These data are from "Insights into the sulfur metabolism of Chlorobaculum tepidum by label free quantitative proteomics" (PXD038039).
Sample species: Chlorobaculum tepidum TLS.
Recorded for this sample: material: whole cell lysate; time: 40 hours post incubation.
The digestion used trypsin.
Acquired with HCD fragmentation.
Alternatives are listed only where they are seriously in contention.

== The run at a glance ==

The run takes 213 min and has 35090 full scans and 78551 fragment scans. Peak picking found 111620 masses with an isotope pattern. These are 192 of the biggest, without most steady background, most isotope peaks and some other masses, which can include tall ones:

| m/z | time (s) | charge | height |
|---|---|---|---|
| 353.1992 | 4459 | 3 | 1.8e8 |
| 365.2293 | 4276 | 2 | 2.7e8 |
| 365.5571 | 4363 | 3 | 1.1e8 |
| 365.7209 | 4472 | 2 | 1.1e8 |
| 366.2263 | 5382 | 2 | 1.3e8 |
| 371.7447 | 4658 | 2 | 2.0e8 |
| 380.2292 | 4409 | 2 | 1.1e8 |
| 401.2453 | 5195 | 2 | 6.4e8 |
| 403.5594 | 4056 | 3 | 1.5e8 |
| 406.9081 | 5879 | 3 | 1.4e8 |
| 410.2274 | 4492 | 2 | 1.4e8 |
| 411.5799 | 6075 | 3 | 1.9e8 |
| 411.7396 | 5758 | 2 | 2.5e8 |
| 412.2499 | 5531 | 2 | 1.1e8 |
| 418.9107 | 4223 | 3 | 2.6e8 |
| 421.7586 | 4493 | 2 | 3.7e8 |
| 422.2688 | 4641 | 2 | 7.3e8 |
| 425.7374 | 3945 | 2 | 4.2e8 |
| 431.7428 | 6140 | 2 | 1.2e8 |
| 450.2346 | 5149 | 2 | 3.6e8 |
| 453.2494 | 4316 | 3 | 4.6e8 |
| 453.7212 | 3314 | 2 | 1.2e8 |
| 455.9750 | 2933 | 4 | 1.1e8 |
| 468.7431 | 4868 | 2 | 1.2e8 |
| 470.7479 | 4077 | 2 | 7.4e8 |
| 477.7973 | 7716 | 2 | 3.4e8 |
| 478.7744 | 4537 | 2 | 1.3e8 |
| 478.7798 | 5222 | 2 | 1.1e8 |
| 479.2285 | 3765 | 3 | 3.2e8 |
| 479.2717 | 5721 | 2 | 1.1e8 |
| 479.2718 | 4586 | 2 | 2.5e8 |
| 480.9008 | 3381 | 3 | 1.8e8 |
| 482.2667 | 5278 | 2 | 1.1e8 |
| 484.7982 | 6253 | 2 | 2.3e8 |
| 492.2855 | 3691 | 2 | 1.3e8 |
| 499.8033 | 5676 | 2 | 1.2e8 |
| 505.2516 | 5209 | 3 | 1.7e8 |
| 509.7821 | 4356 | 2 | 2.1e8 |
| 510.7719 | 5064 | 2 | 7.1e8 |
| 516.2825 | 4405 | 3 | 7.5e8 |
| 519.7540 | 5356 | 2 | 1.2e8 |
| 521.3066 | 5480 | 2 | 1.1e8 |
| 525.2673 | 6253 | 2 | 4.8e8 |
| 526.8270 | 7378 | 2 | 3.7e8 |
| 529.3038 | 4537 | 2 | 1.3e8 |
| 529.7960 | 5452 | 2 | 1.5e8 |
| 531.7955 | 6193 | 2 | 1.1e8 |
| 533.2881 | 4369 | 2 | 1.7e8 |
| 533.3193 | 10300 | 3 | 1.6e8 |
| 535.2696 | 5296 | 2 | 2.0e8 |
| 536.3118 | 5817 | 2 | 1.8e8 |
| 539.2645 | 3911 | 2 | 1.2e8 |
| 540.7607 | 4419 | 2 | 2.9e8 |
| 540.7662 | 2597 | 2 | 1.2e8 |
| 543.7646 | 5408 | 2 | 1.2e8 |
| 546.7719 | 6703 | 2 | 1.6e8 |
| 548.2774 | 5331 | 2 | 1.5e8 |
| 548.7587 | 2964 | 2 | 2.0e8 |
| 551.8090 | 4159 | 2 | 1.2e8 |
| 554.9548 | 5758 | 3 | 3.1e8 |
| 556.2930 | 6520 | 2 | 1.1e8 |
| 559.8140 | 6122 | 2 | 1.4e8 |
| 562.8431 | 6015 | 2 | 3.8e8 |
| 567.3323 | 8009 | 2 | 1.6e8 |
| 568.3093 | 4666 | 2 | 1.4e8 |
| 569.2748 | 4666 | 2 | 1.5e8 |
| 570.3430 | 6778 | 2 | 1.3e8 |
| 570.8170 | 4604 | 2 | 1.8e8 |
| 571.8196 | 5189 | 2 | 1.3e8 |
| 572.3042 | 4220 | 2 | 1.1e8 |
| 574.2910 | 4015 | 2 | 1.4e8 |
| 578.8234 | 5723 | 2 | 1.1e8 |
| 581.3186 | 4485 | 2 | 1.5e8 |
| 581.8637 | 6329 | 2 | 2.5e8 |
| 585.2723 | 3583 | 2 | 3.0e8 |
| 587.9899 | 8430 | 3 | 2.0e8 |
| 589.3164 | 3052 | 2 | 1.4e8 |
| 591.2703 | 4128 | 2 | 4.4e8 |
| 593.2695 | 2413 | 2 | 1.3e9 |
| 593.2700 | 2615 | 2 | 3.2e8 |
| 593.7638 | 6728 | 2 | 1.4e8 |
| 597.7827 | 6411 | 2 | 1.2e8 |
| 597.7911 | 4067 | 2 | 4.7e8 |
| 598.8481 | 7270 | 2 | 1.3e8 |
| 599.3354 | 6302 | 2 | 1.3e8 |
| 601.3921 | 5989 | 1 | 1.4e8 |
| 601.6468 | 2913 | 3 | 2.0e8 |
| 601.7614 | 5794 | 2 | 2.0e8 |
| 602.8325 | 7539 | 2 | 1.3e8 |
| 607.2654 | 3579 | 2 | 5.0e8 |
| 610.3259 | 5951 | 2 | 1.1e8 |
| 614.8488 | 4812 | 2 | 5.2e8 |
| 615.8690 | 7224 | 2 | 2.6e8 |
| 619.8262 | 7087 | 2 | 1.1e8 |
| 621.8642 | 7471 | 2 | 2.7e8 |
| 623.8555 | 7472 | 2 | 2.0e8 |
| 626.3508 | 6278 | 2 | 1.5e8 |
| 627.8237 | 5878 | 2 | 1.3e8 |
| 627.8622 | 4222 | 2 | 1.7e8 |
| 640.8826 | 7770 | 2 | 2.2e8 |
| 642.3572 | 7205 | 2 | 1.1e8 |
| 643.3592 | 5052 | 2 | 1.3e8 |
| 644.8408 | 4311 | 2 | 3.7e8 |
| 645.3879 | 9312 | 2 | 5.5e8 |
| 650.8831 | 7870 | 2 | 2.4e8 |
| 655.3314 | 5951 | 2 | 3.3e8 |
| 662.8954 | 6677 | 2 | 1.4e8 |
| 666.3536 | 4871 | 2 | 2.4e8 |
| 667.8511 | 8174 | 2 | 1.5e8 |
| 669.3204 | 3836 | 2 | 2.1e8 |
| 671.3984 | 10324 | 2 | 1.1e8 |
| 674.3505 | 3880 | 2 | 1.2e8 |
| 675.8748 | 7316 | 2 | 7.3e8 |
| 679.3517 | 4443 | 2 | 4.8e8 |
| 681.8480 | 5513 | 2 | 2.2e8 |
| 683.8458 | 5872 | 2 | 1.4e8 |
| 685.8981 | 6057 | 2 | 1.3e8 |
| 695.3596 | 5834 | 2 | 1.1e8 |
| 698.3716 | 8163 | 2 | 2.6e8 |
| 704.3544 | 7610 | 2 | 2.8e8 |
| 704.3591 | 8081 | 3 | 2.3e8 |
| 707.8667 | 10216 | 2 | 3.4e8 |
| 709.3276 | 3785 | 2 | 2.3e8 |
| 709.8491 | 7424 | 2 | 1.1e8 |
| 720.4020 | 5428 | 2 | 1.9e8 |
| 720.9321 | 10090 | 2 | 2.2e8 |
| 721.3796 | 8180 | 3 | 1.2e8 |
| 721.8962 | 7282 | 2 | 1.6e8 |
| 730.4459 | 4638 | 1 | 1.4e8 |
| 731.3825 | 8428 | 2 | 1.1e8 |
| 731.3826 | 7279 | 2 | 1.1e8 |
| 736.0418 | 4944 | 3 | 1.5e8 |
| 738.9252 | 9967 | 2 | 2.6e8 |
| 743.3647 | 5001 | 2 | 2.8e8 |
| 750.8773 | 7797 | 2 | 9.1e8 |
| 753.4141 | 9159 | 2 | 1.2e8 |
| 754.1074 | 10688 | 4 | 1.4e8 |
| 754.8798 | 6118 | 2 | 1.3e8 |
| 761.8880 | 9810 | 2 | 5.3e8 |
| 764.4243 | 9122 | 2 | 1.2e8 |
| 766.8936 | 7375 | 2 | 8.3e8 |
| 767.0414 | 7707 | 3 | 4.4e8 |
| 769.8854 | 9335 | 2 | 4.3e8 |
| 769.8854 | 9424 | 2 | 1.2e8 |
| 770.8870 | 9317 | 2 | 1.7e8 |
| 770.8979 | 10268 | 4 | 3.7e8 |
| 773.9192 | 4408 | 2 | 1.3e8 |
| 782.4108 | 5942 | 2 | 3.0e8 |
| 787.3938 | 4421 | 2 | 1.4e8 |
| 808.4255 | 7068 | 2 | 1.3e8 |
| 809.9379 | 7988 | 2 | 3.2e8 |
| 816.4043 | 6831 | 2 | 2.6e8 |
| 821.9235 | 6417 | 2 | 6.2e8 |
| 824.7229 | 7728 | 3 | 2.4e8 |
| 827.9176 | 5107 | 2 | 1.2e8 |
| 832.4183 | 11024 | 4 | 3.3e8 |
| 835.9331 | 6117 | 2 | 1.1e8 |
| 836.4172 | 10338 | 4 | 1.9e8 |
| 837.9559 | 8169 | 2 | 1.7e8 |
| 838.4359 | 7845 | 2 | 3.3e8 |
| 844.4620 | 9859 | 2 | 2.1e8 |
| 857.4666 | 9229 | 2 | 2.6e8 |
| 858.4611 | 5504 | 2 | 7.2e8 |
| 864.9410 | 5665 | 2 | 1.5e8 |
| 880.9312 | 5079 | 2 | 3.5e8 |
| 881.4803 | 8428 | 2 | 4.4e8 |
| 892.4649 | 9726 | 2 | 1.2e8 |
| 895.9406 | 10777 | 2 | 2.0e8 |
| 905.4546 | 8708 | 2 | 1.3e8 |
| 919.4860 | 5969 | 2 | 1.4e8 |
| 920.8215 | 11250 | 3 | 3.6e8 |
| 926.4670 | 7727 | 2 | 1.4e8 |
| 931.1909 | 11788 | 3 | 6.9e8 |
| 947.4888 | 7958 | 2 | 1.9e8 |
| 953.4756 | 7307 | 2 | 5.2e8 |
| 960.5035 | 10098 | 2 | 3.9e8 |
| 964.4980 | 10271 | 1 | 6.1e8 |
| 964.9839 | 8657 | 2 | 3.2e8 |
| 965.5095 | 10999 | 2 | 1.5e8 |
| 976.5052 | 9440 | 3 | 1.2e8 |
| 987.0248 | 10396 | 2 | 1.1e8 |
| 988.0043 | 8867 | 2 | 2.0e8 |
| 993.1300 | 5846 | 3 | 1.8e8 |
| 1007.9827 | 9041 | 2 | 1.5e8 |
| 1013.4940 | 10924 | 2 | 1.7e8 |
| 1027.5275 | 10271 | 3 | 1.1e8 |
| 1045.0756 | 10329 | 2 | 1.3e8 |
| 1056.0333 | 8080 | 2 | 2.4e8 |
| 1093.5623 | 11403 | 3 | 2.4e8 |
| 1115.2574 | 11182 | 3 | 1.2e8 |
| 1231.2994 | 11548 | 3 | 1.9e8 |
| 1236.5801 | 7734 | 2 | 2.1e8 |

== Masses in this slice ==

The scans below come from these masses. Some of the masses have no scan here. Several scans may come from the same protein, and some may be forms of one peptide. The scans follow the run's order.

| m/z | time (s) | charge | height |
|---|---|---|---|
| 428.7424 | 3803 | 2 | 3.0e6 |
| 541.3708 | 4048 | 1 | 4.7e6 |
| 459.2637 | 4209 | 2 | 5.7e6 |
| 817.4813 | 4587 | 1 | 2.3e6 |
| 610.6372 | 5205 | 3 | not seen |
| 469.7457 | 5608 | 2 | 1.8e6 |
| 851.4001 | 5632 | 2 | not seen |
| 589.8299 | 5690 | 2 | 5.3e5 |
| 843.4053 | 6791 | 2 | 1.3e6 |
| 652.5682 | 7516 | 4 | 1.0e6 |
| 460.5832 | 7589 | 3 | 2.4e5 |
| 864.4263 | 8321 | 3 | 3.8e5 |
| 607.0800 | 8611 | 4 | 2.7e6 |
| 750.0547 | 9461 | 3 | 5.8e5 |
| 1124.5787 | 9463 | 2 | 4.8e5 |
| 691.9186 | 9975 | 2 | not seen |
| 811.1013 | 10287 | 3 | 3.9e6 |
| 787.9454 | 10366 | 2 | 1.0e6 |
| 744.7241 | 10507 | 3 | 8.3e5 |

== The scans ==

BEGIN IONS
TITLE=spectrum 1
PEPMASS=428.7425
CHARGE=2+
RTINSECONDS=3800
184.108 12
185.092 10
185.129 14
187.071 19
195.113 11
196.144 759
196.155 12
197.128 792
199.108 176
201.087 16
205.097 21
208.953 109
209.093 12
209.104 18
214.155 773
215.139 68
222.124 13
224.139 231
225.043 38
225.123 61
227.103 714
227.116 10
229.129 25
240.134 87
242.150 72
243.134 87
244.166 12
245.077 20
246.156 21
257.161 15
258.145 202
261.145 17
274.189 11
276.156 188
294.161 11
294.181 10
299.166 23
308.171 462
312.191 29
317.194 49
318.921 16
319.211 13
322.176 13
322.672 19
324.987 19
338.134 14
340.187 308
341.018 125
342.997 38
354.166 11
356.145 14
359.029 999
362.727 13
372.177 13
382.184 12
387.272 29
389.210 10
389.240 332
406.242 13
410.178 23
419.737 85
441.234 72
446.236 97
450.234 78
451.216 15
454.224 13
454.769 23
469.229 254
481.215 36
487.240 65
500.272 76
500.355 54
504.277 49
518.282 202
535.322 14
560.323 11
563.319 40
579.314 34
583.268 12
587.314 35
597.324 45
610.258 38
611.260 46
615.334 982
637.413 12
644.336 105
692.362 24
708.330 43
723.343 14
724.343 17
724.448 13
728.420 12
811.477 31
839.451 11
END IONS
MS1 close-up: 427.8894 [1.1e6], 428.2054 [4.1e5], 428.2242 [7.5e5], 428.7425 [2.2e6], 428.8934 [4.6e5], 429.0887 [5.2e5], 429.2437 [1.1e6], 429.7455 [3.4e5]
Leading candidate: QIPEIEK - 0.99
Matched peaks: {"276.156": "y2", "389.240": "y3", "518.282": "y4", "615.334": "y5", "308.171": "y5²⁺", "728.420": "y6", "242.150": "b2", "258.145": "y2-H2O", "500.272": "y4-H2O", "597.324": "y5-H2O", "299.166": "y5-H2O²⁺", "224.139": "b2-H2O", "225.123": "b2-NH3", "322.176": "b3-NH3", "450.234": "b4-H2O", "451.216": "b4-NH3", "563.319": "b5-H2O", "692.362": "b6-H2O", "214.155": "a2", "419.737": "p-H2O²⁺", "340.187": "int IPE", "354.166": "int EIE-H2O", "372.177": "int EIE", "469.229": "int PEIE"}

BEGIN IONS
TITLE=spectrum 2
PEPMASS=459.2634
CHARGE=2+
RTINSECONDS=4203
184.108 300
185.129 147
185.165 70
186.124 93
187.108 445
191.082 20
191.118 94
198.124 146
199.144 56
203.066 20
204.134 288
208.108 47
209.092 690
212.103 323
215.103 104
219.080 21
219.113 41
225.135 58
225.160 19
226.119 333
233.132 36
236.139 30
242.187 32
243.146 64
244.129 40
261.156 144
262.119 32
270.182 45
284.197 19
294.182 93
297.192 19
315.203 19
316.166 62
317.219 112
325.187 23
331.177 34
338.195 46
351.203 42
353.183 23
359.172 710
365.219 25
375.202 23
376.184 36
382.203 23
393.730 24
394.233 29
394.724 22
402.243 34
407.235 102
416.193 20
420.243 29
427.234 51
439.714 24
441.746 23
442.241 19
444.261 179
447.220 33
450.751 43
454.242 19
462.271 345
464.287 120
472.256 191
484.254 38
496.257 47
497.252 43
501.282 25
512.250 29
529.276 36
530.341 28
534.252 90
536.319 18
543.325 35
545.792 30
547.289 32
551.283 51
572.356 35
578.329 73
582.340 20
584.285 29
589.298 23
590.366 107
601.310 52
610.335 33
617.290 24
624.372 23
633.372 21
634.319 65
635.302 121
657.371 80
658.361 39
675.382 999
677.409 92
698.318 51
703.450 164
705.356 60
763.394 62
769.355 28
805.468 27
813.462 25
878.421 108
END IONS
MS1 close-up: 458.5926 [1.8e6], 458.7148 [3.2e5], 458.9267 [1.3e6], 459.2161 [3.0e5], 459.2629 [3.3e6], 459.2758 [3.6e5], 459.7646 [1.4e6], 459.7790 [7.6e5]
Leading candidate: NKPNFIGK - 0.99
Matched peaks: {"204.134": "y2", "317.219": "y3", "464.287": "y4", "578.329": "y5", "675.382": "y6", "338.195": "y6²⁺", "402.243": "y7²⁺", "243.146": "b2", "454.242": "b4", "601.310": "b5", "186.124": "y2-H2O", "187.108": "y2-NH3", "658.361": "y6-NH3", "393.730": "y7-NH3²⁺", "225.135": "b2-H2O", "226.119": "b2-NH3", "219.113": "b4-NH3²⁺", "584.285": "b5-NH3", "450.751": "p-NH3²⁺", "359.172": "int PNF", "375.202": "int NFI", "472.256": "int PNFI", "529.276": "int PNFIG"}

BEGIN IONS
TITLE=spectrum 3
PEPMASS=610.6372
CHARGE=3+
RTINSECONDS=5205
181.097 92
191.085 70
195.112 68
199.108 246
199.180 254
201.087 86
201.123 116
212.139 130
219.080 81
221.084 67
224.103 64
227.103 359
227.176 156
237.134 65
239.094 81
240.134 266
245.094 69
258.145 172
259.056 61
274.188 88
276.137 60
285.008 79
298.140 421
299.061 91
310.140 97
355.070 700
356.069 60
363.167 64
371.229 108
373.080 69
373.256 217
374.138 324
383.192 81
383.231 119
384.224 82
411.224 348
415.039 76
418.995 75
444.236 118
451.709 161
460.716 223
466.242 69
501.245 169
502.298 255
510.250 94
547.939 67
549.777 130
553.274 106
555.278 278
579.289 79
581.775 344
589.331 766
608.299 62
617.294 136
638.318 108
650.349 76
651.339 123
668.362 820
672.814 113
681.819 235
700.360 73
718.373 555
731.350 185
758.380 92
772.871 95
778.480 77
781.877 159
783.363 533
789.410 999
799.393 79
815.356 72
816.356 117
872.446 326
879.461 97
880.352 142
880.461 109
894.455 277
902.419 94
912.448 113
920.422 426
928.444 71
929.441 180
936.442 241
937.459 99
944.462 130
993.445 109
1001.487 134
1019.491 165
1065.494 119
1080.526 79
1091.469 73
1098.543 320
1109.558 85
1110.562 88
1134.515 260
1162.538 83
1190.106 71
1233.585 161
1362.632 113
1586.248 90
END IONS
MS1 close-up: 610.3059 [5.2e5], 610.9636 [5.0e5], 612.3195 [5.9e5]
Leading candidate: KEPAELPEM[+15.9949]AESEVVR - 0.99
Matched peaks: {"274.188": "y2", "373.256": "y3", "502.298": "y4", "589.331": "y5", "718.373": "y6", "789.410": "y7", "936.442": "y8", "1065.494": "y9", "1162.538": "y10", "581.775": "y10²⁺", "638.318": "y11²⁺", "258.145": "b2", "555.278": "b5", "668.362": "b6", "894.455": "b8", "700.360": "y6-H2O", "872.446": "y8-CH4SO", "1001.487": "y9-CH4SO", "1098.543": "y10-CH4SO", "549.777": "y10-CH4SO²⁺", "240.134": "b2-H2O", "650.349": "b6-H2O", "651.339": "b6-NH3", "298.140": "int EPA", "374.138": "int PEM[+15.9949]", "411.224": "int PAEL"}
Likely also present: GNPTVEVDVHTESSFGR [z=3] - y4 466.242, y5 553.274, y7 783.363, y8 920.422, y9 1019.491, y10 1134.515, y11 1233.585, y12 1362.632

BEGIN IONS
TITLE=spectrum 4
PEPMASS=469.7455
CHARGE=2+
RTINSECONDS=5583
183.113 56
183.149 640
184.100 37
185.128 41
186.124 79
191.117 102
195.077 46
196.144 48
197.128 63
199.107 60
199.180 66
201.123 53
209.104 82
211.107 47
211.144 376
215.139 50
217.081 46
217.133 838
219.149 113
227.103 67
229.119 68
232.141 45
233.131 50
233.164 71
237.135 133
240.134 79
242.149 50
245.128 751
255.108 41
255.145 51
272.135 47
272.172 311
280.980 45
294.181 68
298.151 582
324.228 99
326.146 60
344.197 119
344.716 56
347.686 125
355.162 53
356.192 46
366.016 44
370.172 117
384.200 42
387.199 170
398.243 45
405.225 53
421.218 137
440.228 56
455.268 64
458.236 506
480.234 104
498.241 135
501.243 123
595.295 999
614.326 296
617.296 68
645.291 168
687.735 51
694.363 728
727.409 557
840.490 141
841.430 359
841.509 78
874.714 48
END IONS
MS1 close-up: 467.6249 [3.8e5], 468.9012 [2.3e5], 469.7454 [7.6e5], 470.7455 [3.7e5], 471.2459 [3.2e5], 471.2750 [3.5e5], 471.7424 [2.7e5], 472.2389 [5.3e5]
Leading candidate: PFVHADRP - 0.99
Matched peaks: {"272.172": "y2", "387.199": "y3", "458.236": "y4", "595.295": "y5", "298.151": "y5²⁺", "694.363": "y6", "347.686": "y6²⁺", "841.430": "y7", "421.218": "y7²⁺", "245.128": "b2", "344.197": "b3", "255.145": "y2-NH3", "370.172": "y3-NH3", "440.228": "y4-H2O", "217.133": "a2", "209.104": "int HA", "237.135": "int VH", "272.135": "int DR", "384.200": "int FVH", "480.234": "int HADR"}

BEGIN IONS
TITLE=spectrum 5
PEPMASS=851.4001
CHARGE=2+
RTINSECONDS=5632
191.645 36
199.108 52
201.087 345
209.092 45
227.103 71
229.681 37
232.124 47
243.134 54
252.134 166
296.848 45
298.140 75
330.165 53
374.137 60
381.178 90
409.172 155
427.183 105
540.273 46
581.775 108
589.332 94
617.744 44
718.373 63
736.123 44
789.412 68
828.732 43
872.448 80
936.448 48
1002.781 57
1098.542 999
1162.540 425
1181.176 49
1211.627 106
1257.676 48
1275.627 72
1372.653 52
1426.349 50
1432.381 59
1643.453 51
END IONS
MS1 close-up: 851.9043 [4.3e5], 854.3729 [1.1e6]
Compared with scan 3, the neutral mass is about 128.10 Da lighter. Shared peaks include that scan's y5, y6, y7, y8, y10 and y10²⁺. Shifted by that mass: scan 3's b5 to 427.183 (b4 here).
Leading candidate: EPAELPEM[+15.9949]AESEVVR - 0.99
Matched peaks: {"589.332": "y5", "718.373": "y6", "789.412": "y7", "936.448": "y8", "1162.540": "y10", "581.775": "y10²⁺", "1275.627": "y11", "227.103": "b2", "298.140": "b3", "427.183": "b4", "540.273": "b5", "872.448": "y8-CH4SO", "1098.542": "y10-CH4SO", "1211.627": "y11-CH4SO", "209.092": "b2-H2O", "409.172": "b4-H2O", "199.108": "a2", "374.137": "int PEM[+15.9949]"}

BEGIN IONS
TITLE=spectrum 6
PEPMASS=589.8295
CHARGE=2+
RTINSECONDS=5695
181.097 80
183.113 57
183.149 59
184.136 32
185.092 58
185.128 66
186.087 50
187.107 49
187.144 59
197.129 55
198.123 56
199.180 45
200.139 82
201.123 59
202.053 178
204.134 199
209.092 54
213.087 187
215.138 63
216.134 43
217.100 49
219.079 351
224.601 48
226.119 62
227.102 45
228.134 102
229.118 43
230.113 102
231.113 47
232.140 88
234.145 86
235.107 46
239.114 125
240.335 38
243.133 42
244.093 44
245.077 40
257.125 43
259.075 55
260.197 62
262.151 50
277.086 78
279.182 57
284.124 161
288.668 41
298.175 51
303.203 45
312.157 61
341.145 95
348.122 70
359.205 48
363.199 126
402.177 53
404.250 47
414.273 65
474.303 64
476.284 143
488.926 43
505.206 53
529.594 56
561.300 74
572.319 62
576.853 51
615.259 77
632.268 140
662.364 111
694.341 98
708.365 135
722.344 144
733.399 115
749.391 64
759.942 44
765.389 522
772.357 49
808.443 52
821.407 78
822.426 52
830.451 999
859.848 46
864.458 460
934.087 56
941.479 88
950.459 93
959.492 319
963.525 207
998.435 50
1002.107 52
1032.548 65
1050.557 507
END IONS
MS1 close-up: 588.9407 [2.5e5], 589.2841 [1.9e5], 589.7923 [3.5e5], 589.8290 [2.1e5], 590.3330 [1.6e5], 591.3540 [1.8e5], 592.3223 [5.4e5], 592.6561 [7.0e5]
Leading candidate: KSVVGFSLEGR - 0.99
Matched peaks: {"232.140": "y2", "561.300": "y5", "708.365": "y6", "765.389": "y7", "864.458": "y8", "963.525": "y9", "1050.557": "y10", "216.134": "b2", "414.273": "b4", "1032.548": "y10-H2O", "198.123": "b2-H2O", "298.175": "b3-NH3"}
Likely also present: AM[+15.9949]EPAWITSR [z=2] - b2 219.079, y2 262.151, b3 348.122, y3 363.199, y4 476.284, y5 662.364, y6 733.399, y7 830.451, y8 959.492

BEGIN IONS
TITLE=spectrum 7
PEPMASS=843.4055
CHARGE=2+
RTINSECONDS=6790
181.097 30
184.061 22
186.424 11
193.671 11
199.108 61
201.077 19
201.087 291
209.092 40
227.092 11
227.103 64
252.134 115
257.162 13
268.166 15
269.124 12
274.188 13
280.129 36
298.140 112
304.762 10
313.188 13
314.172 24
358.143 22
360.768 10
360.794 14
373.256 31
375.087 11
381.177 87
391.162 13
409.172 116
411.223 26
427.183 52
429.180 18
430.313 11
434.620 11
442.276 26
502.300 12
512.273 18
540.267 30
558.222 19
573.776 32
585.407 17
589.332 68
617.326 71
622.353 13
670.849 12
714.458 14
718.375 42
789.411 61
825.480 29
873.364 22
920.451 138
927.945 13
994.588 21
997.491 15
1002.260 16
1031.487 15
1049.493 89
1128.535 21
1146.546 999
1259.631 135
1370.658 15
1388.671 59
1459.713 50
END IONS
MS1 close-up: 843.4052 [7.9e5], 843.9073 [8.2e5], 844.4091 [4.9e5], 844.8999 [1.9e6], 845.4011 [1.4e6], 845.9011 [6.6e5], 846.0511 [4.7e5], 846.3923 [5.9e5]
Relative to scan 5, this peptide measures about 15.99 Da lighter. The peaks in common include scan 5's b2, b3, b4, b5, y5, y6 and y7. Moved by the same mass, divided by the ion's charge: scan 5's y8 to 920.451, y10 to 1146.546, y10²⁺ to 573.776, y11 to 1259.631.
Leading candidate: EPAELPEMAESEVVR - 0.99
Matched peaks: {"274.188": "y2", "373.256": "y3", "502.300": "y4", "589.332": "y5", "718.375": "y6", "789.411": "y7", "920.451": "y8", "1049.493": "y9", "1146.546": "y10", "573.776": "y10²⁺", "1259.631": "y11", "1388.671": "y12", "1459.713": "y13", "227.103": "b2", "298.140": "b3", "427.183": "b4", "540.267": "b5", "257.162": "y2-NH3", "1031.487": "y9-H2O", "1128.535": "y10-H2O", "1370.658": "y12-H2O", "209.092": "b2-H2O", "280.129": "b3-H2O", "409.172": "b4-H2O", "199.108": "a2", "512.273": "a5", "201.087": "int AE", "314.172": "int AEL", "358.143": "int PEM", "411.223": "int PAEL", "429.180": "int PEMA", "558.222": "int PEMAE"}

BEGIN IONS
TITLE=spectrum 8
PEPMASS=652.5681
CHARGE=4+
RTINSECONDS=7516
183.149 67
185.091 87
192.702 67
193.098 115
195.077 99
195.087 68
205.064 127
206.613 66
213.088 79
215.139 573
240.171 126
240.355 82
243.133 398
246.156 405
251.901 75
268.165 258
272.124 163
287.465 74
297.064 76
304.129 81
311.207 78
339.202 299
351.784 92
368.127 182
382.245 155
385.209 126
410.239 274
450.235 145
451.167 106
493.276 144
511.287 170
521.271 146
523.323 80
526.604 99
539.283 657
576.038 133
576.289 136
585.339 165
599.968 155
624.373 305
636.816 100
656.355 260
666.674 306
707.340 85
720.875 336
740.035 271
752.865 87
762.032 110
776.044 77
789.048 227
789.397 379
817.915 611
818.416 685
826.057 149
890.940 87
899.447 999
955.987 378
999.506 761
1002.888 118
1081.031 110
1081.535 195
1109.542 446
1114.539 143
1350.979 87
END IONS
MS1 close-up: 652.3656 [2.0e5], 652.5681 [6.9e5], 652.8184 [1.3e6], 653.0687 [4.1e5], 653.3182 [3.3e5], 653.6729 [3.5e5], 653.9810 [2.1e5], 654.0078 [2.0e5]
Leading candidate: LEM[+15.9949]GYSLYGHEIERDVNPLEAR - 0.99
Matched peaks: {"246.156": "y2", "585.339": "y5", "656.355": "y11²⁺", "720.875": "y12²⁺", "789.397": "y13²⁺", "526.604": "y13³⁺", "817.915": "y14²⁺", "899.447": "y15²⁺", "599.968": "y15³⁺", "955.987": "y16²⁺", "999.506": "y17²⁺", "666.674": "y17³⁺", "1081.031": "y18²⁺", "1109.542": "y19²⁺", "740.035": "y19³⁺", "789.048": "y20³⁺", "243.133": "b2", "890.940": "y15-NH3²⁺", "215.139": "a2", "195.087": "int GH", "205.064": "int M[+15.9949]G", "368.127": "int M[+15.9949]GY", "818.416": "y14²⁺ iso1", "1081.535": "y18²⁺ iso1"}

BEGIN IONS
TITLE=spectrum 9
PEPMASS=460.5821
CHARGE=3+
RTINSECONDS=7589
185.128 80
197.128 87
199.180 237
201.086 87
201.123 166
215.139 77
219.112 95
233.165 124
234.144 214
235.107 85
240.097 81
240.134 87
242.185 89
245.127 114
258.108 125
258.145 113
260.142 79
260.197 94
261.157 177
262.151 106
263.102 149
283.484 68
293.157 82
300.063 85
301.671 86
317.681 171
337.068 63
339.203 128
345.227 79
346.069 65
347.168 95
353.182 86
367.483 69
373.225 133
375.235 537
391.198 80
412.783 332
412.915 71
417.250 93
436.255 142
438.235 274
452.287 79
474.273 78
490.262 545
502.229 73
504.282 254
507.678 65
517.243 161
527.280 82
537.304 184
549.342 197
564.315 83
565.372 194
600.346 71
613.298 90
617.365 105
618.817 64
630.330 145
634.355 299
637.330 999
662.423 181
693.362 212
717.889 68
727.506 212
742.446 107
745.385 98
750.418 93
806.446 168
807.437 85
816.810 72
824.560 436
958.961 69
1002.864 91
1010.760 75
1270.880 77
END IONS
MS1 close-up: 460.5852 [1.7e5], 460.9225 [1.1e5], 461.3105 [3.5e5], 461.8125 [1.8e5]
Leading candidate: MKEQLIFDLSR - 0.99
Matched peaks: {"262.151": "y2", "375.235": "y3", "490.262": "y4", "637.330": "y5", "750.418": "y6", "260.142": "b2", "517.243": "b4", "630.330": "b5", "245.127": "y2-NH3", "613.298": "b5-NH3"}

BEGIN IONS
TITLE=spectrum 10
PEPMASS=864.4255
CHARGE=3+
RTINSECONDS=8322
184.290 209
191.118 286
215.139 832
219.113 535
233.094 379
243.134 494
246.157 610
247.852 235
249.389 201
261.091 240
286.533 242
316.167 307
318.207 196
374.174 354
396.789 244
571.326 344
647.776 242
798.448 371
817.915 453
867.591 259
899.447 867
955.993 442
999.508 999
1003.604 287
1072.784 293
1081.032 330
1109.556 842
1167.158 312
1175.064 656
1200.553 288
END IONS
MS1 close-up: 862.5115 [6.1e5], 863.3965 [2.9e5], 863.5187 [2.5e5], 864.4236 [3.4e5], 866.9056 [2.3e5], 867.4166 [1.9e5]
Relative to scan 8, the neutral mass is about 15.99 Da lighter. Recurring here: that scan's b2, y2, y14²⁺, y15²⁺, y16²⁺, y17²⁺, y18²⁺ and y19²⁺.
Leading candidate: LEMGYSLYGHEIERDVNPLEAR - 0.90
Matched peaks: {"246.157": "y2", "798.448": "y7", "817.915": "y14²⁺", "899.447": "y15²⁺", "955.993": "y16²⁺", "999.508": "y17²⁺", "1081.032": "y18²⁺", "1109.556": "y19²⁺", "1175.064": "y20²⁺", "243.134": "b2", "374.174": "b3", "1200.553": "b21-NH3²⁺", "215.139": "a2", "233.094": "int EM-CO", "261.091": "int EM"}

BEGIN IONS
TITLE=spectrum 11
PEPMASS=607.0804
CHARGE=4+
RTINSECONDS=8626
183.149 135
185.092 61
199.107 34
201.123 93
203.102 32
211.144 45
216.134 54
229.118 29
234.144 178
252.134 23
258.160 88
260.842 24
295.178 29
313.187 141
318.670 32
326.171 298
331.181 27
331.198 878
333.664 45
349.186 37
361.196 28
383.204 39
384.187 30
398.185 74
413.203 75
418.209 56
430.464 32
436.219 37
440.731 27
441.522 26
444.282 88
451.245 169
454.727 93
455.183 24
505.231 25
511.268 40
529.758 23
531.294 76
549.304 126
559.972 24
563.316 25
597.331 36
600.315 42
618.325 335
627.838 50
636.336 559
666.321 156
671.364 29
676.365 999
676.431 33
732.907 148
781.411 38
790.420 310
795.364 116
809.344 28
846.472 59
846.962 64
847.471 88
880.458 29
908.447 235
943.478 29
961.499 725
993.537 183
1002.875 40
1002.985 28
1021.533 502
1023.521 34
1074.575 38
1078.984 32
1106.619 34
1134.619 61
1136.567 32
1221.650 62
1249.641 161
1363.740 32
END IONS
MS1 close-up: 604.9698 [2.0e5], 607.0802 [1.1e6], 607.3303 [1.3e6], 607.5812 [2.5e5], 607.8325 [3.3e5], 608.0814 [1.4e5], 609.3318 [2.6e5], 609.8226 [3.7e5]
Leading candidate: KGYSLSPLDIPERPADELLPSK - 0.99
Matched peaks: {"234.144": "y2", "331.198": "y3", "444.282": "y4", "563.316": "y10²⁺", "627.838": "y11²⁺", "676.365": "y12²⁺", "451.245": "y12³⁺", "732.907": "y13²⁺", "790.420": "y14²⁺", "846.962": "y15²⁺", "597.331": "y16³⁺", "349.186": "b3", "436.219": "b4", "549.304": "b5", "636.336": "b6", "318.670": "b6²⁺", "846.472": "b8", "961.499": "b9", "1074.575": "b10", "216.134": "y2-H2O", "313.187": "y3-H2O", "781.411": "y14-H2O²⁺", "418.209": "b4-H2O", "531.294": "b5-H2O", "618.325": "b6-H2O", "183.149": "int PL-CO", "185.092": "int SP", "201.123": "int SL", "211.144": "int PL", "229.118": "int LD", "326.171": "int PLD", "383.204": "int PER", "413.203": "int SPLD", "666.321": "int PERPAD", "847.471": "y15²⁺ iso1"}

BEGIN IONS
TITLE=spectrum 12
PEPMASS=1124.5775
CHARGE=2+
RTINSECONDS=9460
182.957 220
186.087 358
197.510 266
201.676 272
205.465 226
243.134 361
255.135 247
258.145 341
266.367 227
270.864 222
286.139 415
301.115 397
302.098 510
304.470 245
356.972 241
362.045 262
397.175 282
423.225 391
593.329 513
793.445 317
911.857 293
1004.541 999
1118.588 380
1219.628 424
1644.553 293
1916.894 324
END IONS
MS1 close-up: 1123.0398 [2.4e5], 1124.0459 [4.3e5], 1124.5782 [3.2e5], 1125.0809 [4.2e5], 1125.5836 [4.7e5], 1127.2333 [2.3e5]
Leading candidate: LDGEVAALM[+15.9949]LTNPNTVGIFEK - 0.90
Matched peaks: {"423.225": "y3", "593.329": "y5", "793.445": "y7", "1004.541": "y9", "1118.588": "y10", "1219.628": "y11", "286.139": "b3", "397.175": "b4-H2O", "258.145": "a3", "302.098": "int DGE"}

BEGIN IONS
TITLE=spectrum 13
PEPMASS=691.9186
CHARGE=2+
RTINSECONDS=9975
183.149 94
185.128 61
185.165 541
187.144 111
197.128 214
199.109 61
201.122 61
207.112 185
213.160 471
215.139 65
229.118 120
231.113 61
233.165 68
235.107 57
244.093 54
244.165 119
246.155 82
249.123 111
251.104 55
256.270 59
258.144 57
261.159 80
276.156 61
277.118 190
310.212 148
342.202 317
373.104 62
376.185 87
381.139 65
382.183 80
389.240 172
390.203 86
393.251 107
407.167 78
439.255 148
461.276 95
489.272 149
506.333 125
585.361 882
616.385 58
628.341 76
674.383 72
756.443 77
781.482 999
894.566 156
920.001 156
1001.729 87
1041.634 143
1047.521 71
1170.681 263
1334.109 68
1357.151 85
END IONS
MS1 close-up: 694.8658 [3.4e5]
Leading candidate: LVEFLPVPVIEK - 0.99
Matched peaks: {"276.156": "y2", "389.240": "y3", "585.361": "y5", "781.482": "y7", "894.566": "y8", "1041.634": "y9", "1170.681": "y10", "213.160": "b2", "342.202": "b3", "489.272": "b4", "258.144": "y2-H2O", "185.165": "a2", "461.276": "a4", "197.128": "int PV", "201.122": "int VE-CO", "229.118": "int VE", "233.165": "int FL-CO", "249.123": "int EF-CO", "261.159": "int FL", "277.118": "int EF", "310.212": "int LPV", "376.185": "int VEF", "390.203": "int EFL", "393.251": "int PVPV", "439.255": "int PVIE", "506.333": "int PVPVI"}

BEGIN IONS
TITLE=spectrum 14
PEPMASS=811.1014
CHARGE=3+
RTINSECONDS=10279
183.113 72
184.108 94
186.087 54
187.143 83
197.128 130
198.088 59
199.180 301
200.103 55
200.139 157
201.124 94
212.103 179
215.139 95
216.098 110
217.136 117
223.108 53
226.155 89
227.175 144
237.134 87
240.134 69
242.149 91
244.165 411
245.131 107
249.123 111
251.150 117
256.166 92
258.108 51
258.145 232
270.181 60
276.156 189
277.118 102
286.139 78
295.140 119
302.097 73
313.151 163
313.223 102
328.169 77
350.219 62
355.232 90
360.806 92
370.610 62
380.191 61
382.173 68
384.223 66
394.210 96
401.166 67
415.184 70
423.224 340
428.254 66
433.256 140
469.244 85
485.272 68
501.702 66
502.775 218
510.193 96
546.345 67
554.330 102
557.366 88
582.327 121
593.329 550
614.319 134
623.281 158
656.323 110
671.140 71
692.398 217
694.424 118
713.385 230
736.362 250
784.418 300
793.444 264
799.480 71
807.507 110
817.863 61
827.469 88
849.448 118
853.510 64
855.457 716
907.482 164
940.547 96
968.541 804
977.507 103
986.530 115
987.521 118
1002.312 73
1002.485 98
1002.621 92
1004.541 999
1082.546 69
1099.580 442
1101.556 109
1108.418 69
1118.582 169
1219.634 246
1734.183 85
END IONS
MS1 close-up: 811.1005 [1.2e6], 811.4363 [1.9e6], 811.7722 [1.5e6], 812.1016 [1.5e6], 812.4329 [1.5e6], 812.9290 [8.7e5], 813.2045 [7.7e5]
Compared with scan 12, the neutral mass is about 183.14 Da heavier. Shared peaks include that scan's y3, y5, y7, y9, y10 and y11.
Leading candidate: AKLDGEVAALMLTNPNTVGIFEK - 0.99
Matched peaks: {"276.156": "y2", "423.224": "y3", "593.329": "y5", "692.398": "y6", "793.444": "y7", "907.482": "y8", "1004.541": "y9", "502.775": "y9²⁺", "1118.582": "y10", "1219.634": "y11", "200.139": "b2", "313.223": "b3", "428.254": "b4", "485.272": "b5", "614.319": "b6", "713.385": "b7", "784.418": "b8", "855.457": "b9", "968.541": "b10", "1099.580": "b11", "258.145": "y2-H2O", "986.530": "y9-H2O", "987.521": "y9-NH3", "1101.556": "y10-NH3", "183.113": "b2-NH3", "1082.546": "b11-NH3", "940.547": "a10", "184.108": "int NP-CO", "187.143": "int LT-CO", "197.128": "int LT-H2O", "198.088": "int TN-H2O", "201.124": "int TV", "212.103": "int NP", "215.139": "int LT", "216.098": "int TN", "217.136": "int LM-CO", "242.149": "int VAA", "245.131": "int LM", "249.123": "int FE-CO", "256.166": "int AAL", "270.181": "int VGI", "277.118": "int FE", "286.139": "int LDG", "295.140": "int TNP-H2O", "302.097": "int DGE", "313.151": "int TNP", "355.232": "int VAAL", "401.166": "int DGEV", "415.184": "int LDGE", "469.244": "int PNTVG", "582.327": "int PNTVGI"}

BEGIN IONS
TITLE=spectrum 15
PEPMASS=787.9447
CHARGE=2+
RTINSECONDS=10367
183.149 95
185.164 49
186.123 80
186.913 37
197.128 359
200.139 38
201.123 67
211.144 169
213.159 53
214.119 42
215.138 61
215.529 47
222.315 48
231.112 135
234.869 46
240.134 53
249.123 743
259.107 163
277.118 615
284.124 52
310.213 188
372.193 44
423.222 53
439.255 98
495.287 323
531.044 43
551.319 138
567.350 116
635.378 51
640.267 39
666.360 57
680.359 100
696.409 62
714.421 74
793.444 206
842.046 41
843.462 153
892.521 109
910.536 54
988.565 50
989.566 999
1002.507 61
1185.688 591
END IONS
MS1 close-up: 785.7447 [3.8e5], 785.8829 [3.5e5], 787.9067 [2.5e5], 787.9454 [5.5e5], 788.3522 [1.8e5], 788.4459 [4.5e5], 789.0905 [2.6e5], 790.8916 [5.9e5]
Leading candidate: EFLPVPVIEKFEK - 0.99
Matched peaks: {"423.222": "y3", "551.319": "y4", "680.359": "y5", "793.444": "y6", "892.521": "y7", "989.566": "y8", "495.287": "y8²⁺", "1185.688": "y10", "277.118": "b2", "714.421": "y12-H2O²⁺", "259.107": "b2-H2O", "372.193": "b3-H2O", "249.123": "a2", "183.149": "int LP-CO", "185.164": "int VI-CO", "197.128": "int PV", "211.144": "int LP", "213.159": "int VI", "310.213": "int LPV", "439.255": "int PVIE", "567.350": "int PVIEK", "635.378": "int PVPVIE"}

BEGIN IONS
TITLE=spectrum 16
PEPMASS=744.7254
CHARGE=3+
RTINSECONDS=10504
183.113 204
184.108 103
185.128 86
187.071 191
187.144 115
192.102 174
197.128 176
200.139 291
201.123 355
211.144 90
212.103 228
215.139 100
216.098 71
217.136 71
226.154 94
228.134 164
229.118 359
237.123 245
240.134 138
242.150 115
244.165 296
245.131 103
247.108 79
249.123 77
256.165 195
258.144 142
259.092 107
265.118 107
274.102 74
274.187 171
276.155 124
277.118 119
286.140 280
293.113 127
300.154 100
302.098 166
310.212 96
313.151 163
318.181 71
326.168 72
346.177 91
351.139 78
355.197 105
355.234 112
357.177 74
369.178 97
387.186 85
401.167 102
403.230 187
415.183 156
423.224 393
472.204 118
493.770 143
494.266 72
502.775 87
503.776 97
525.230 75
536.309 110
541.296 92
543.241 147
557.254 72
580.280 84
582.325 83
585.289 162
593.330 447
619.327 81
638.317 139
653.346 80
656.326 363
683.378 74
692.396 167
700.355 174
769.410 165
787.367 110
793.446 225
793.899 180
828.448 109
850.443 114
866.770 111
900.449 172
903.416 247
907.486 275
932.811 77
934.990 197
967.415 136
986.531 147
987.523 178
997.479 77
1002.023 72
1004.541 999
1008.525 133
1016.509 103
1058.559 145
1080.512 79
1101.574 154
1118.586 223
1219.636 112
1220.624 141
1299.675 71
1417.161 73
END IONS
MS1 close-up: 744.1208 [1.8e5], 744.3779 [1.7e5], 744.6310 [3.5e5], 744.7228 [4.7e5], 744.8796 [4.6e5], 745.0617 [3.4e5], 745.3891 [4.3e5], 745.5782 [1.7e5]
Compared with scan 12, the neutral mass is about 15.99 Da lighter. The peaks in common include scan 12's b3, y3, y5, y7, y9, y10 and y11.
Leading candidate: LDGEVAALMLTNPNTVGIFEK - 0.99
Matched peaks: {"276.155": "y2", "423.224": "y3", "536.309": "y4", "593.330": "y5", "692.396": "y6", "793.446": "y7", "907.486": "y8", "1004.541": "y9", "502.775": "y9²⁺", "1118.586": "y10", "1219.636": "y11", "229.118": "b2", "286.140": "b3", "415.183": "b4", "585.289": "b6", "656.326": "b7", "769.410": "b8", "900.449": "b9", "986.531": "y9-H2O", "987.523": "y9-NH3", "493.770": "y9-H2O²⁺", "494.266": "y9-NH3²⁺", "638.317": "b7-H2O", "201.123": "a2", "258.144": "a3", "387.186": "a4", "184.108": "int NP-CO", "185.128": "int AL", "187.071": "int GE", "187.144": "int LT-CO", "197.128": "int LT-H2O", "212.103": "int NP", "215.139": "int LT", "216.098": "int TN", "217.136": "int LM-CO", "242.150": "int VAA", "245.131": "int LM", "249.123": "int FE-CO", "256.165": "int AAL", "277.118": "int FE", "300.154": "int EVA", "302.098": "int DGE", "313.151": "int TNP", "318.181": "int GIF", "346.177": "int MLT", "355.234": "int VAAL", "357.177": "int GEVA", "401.167": "int DGEV", "582.325": "int PNTVGI"}

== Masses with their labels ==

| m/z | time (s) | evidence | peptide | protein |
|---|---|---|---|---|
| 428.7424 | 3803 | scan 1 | QIPEIEK | gcvPB |
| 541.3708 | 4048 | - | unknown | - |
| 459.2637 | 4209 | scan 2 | NKPNFIGK | gcvT |
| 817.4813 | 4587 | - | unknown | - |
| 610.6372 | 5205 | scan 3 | KEPAELPEM[+15.9949]AESEVVR | gcvPB |
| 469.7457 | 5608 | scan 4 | PFVHADRP | gcvT |
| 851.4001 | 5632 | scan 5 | EPAELPEM[+15.9949]AESEVVR | gcvPB |
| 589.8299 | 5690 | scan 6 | KSVVGFSLEGR | gcvT |
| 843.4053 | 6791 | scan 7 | EPAELPEMAESEVVR | gcvPB |
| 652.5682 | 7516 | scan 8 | LEM[+15.9949]GYSLYGHEIERDVNPLEAR | gcvT |
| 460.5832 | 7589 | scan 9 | MKEQLIFDLSR | gcvPB |
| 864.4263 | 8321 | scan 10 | LEMGYSLYGHEIERDVNPLEAR | gcvT |
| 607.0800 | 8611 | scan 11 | KGYSLSPLDIPERPADELLPSK | gcvPB |
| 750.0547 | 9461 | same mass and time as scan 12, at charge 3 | LDGEVAALM[+15.9949]LTNPNTVGIFEK | gcvPB |
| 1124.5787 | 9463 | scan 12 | LDGEVAALM[+15.9949]LTNPNTVGIFEK | gcvPB |
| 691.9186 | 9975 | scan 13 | LVEFLPVPVIEK | gcvPB |
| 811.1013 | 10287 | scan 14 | AKLDGEVAALMLTNPNTVGIFEK | gcvPB |
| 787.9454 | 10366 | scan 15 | EFLPVPVIEKFEK | gcvPB |
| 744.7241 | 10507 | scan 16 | LDGEVAALMLTNPNTVGIFEK | gcvPB |

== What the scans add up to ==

- Scans 1, 3, 5, 7, 9, 11, 12, 13, 14, 15 and 16: 9 peptides of Probable glycine dehydrogenase (decarboxylating) subunit 2 (gcvPB, Q8KAN3). These scans cover residues 1-11, 15-36, 40-55, 201-230 and 291-305 of its 486 residues.
- Scans 2, 4, 6, 8 and 10: 4 peptides of Aminomethyltransferase (gcvT, Q8KBJ9). These scans cover residues 234-255, 263-270, 282-292 and 358-365 of its 365 residues.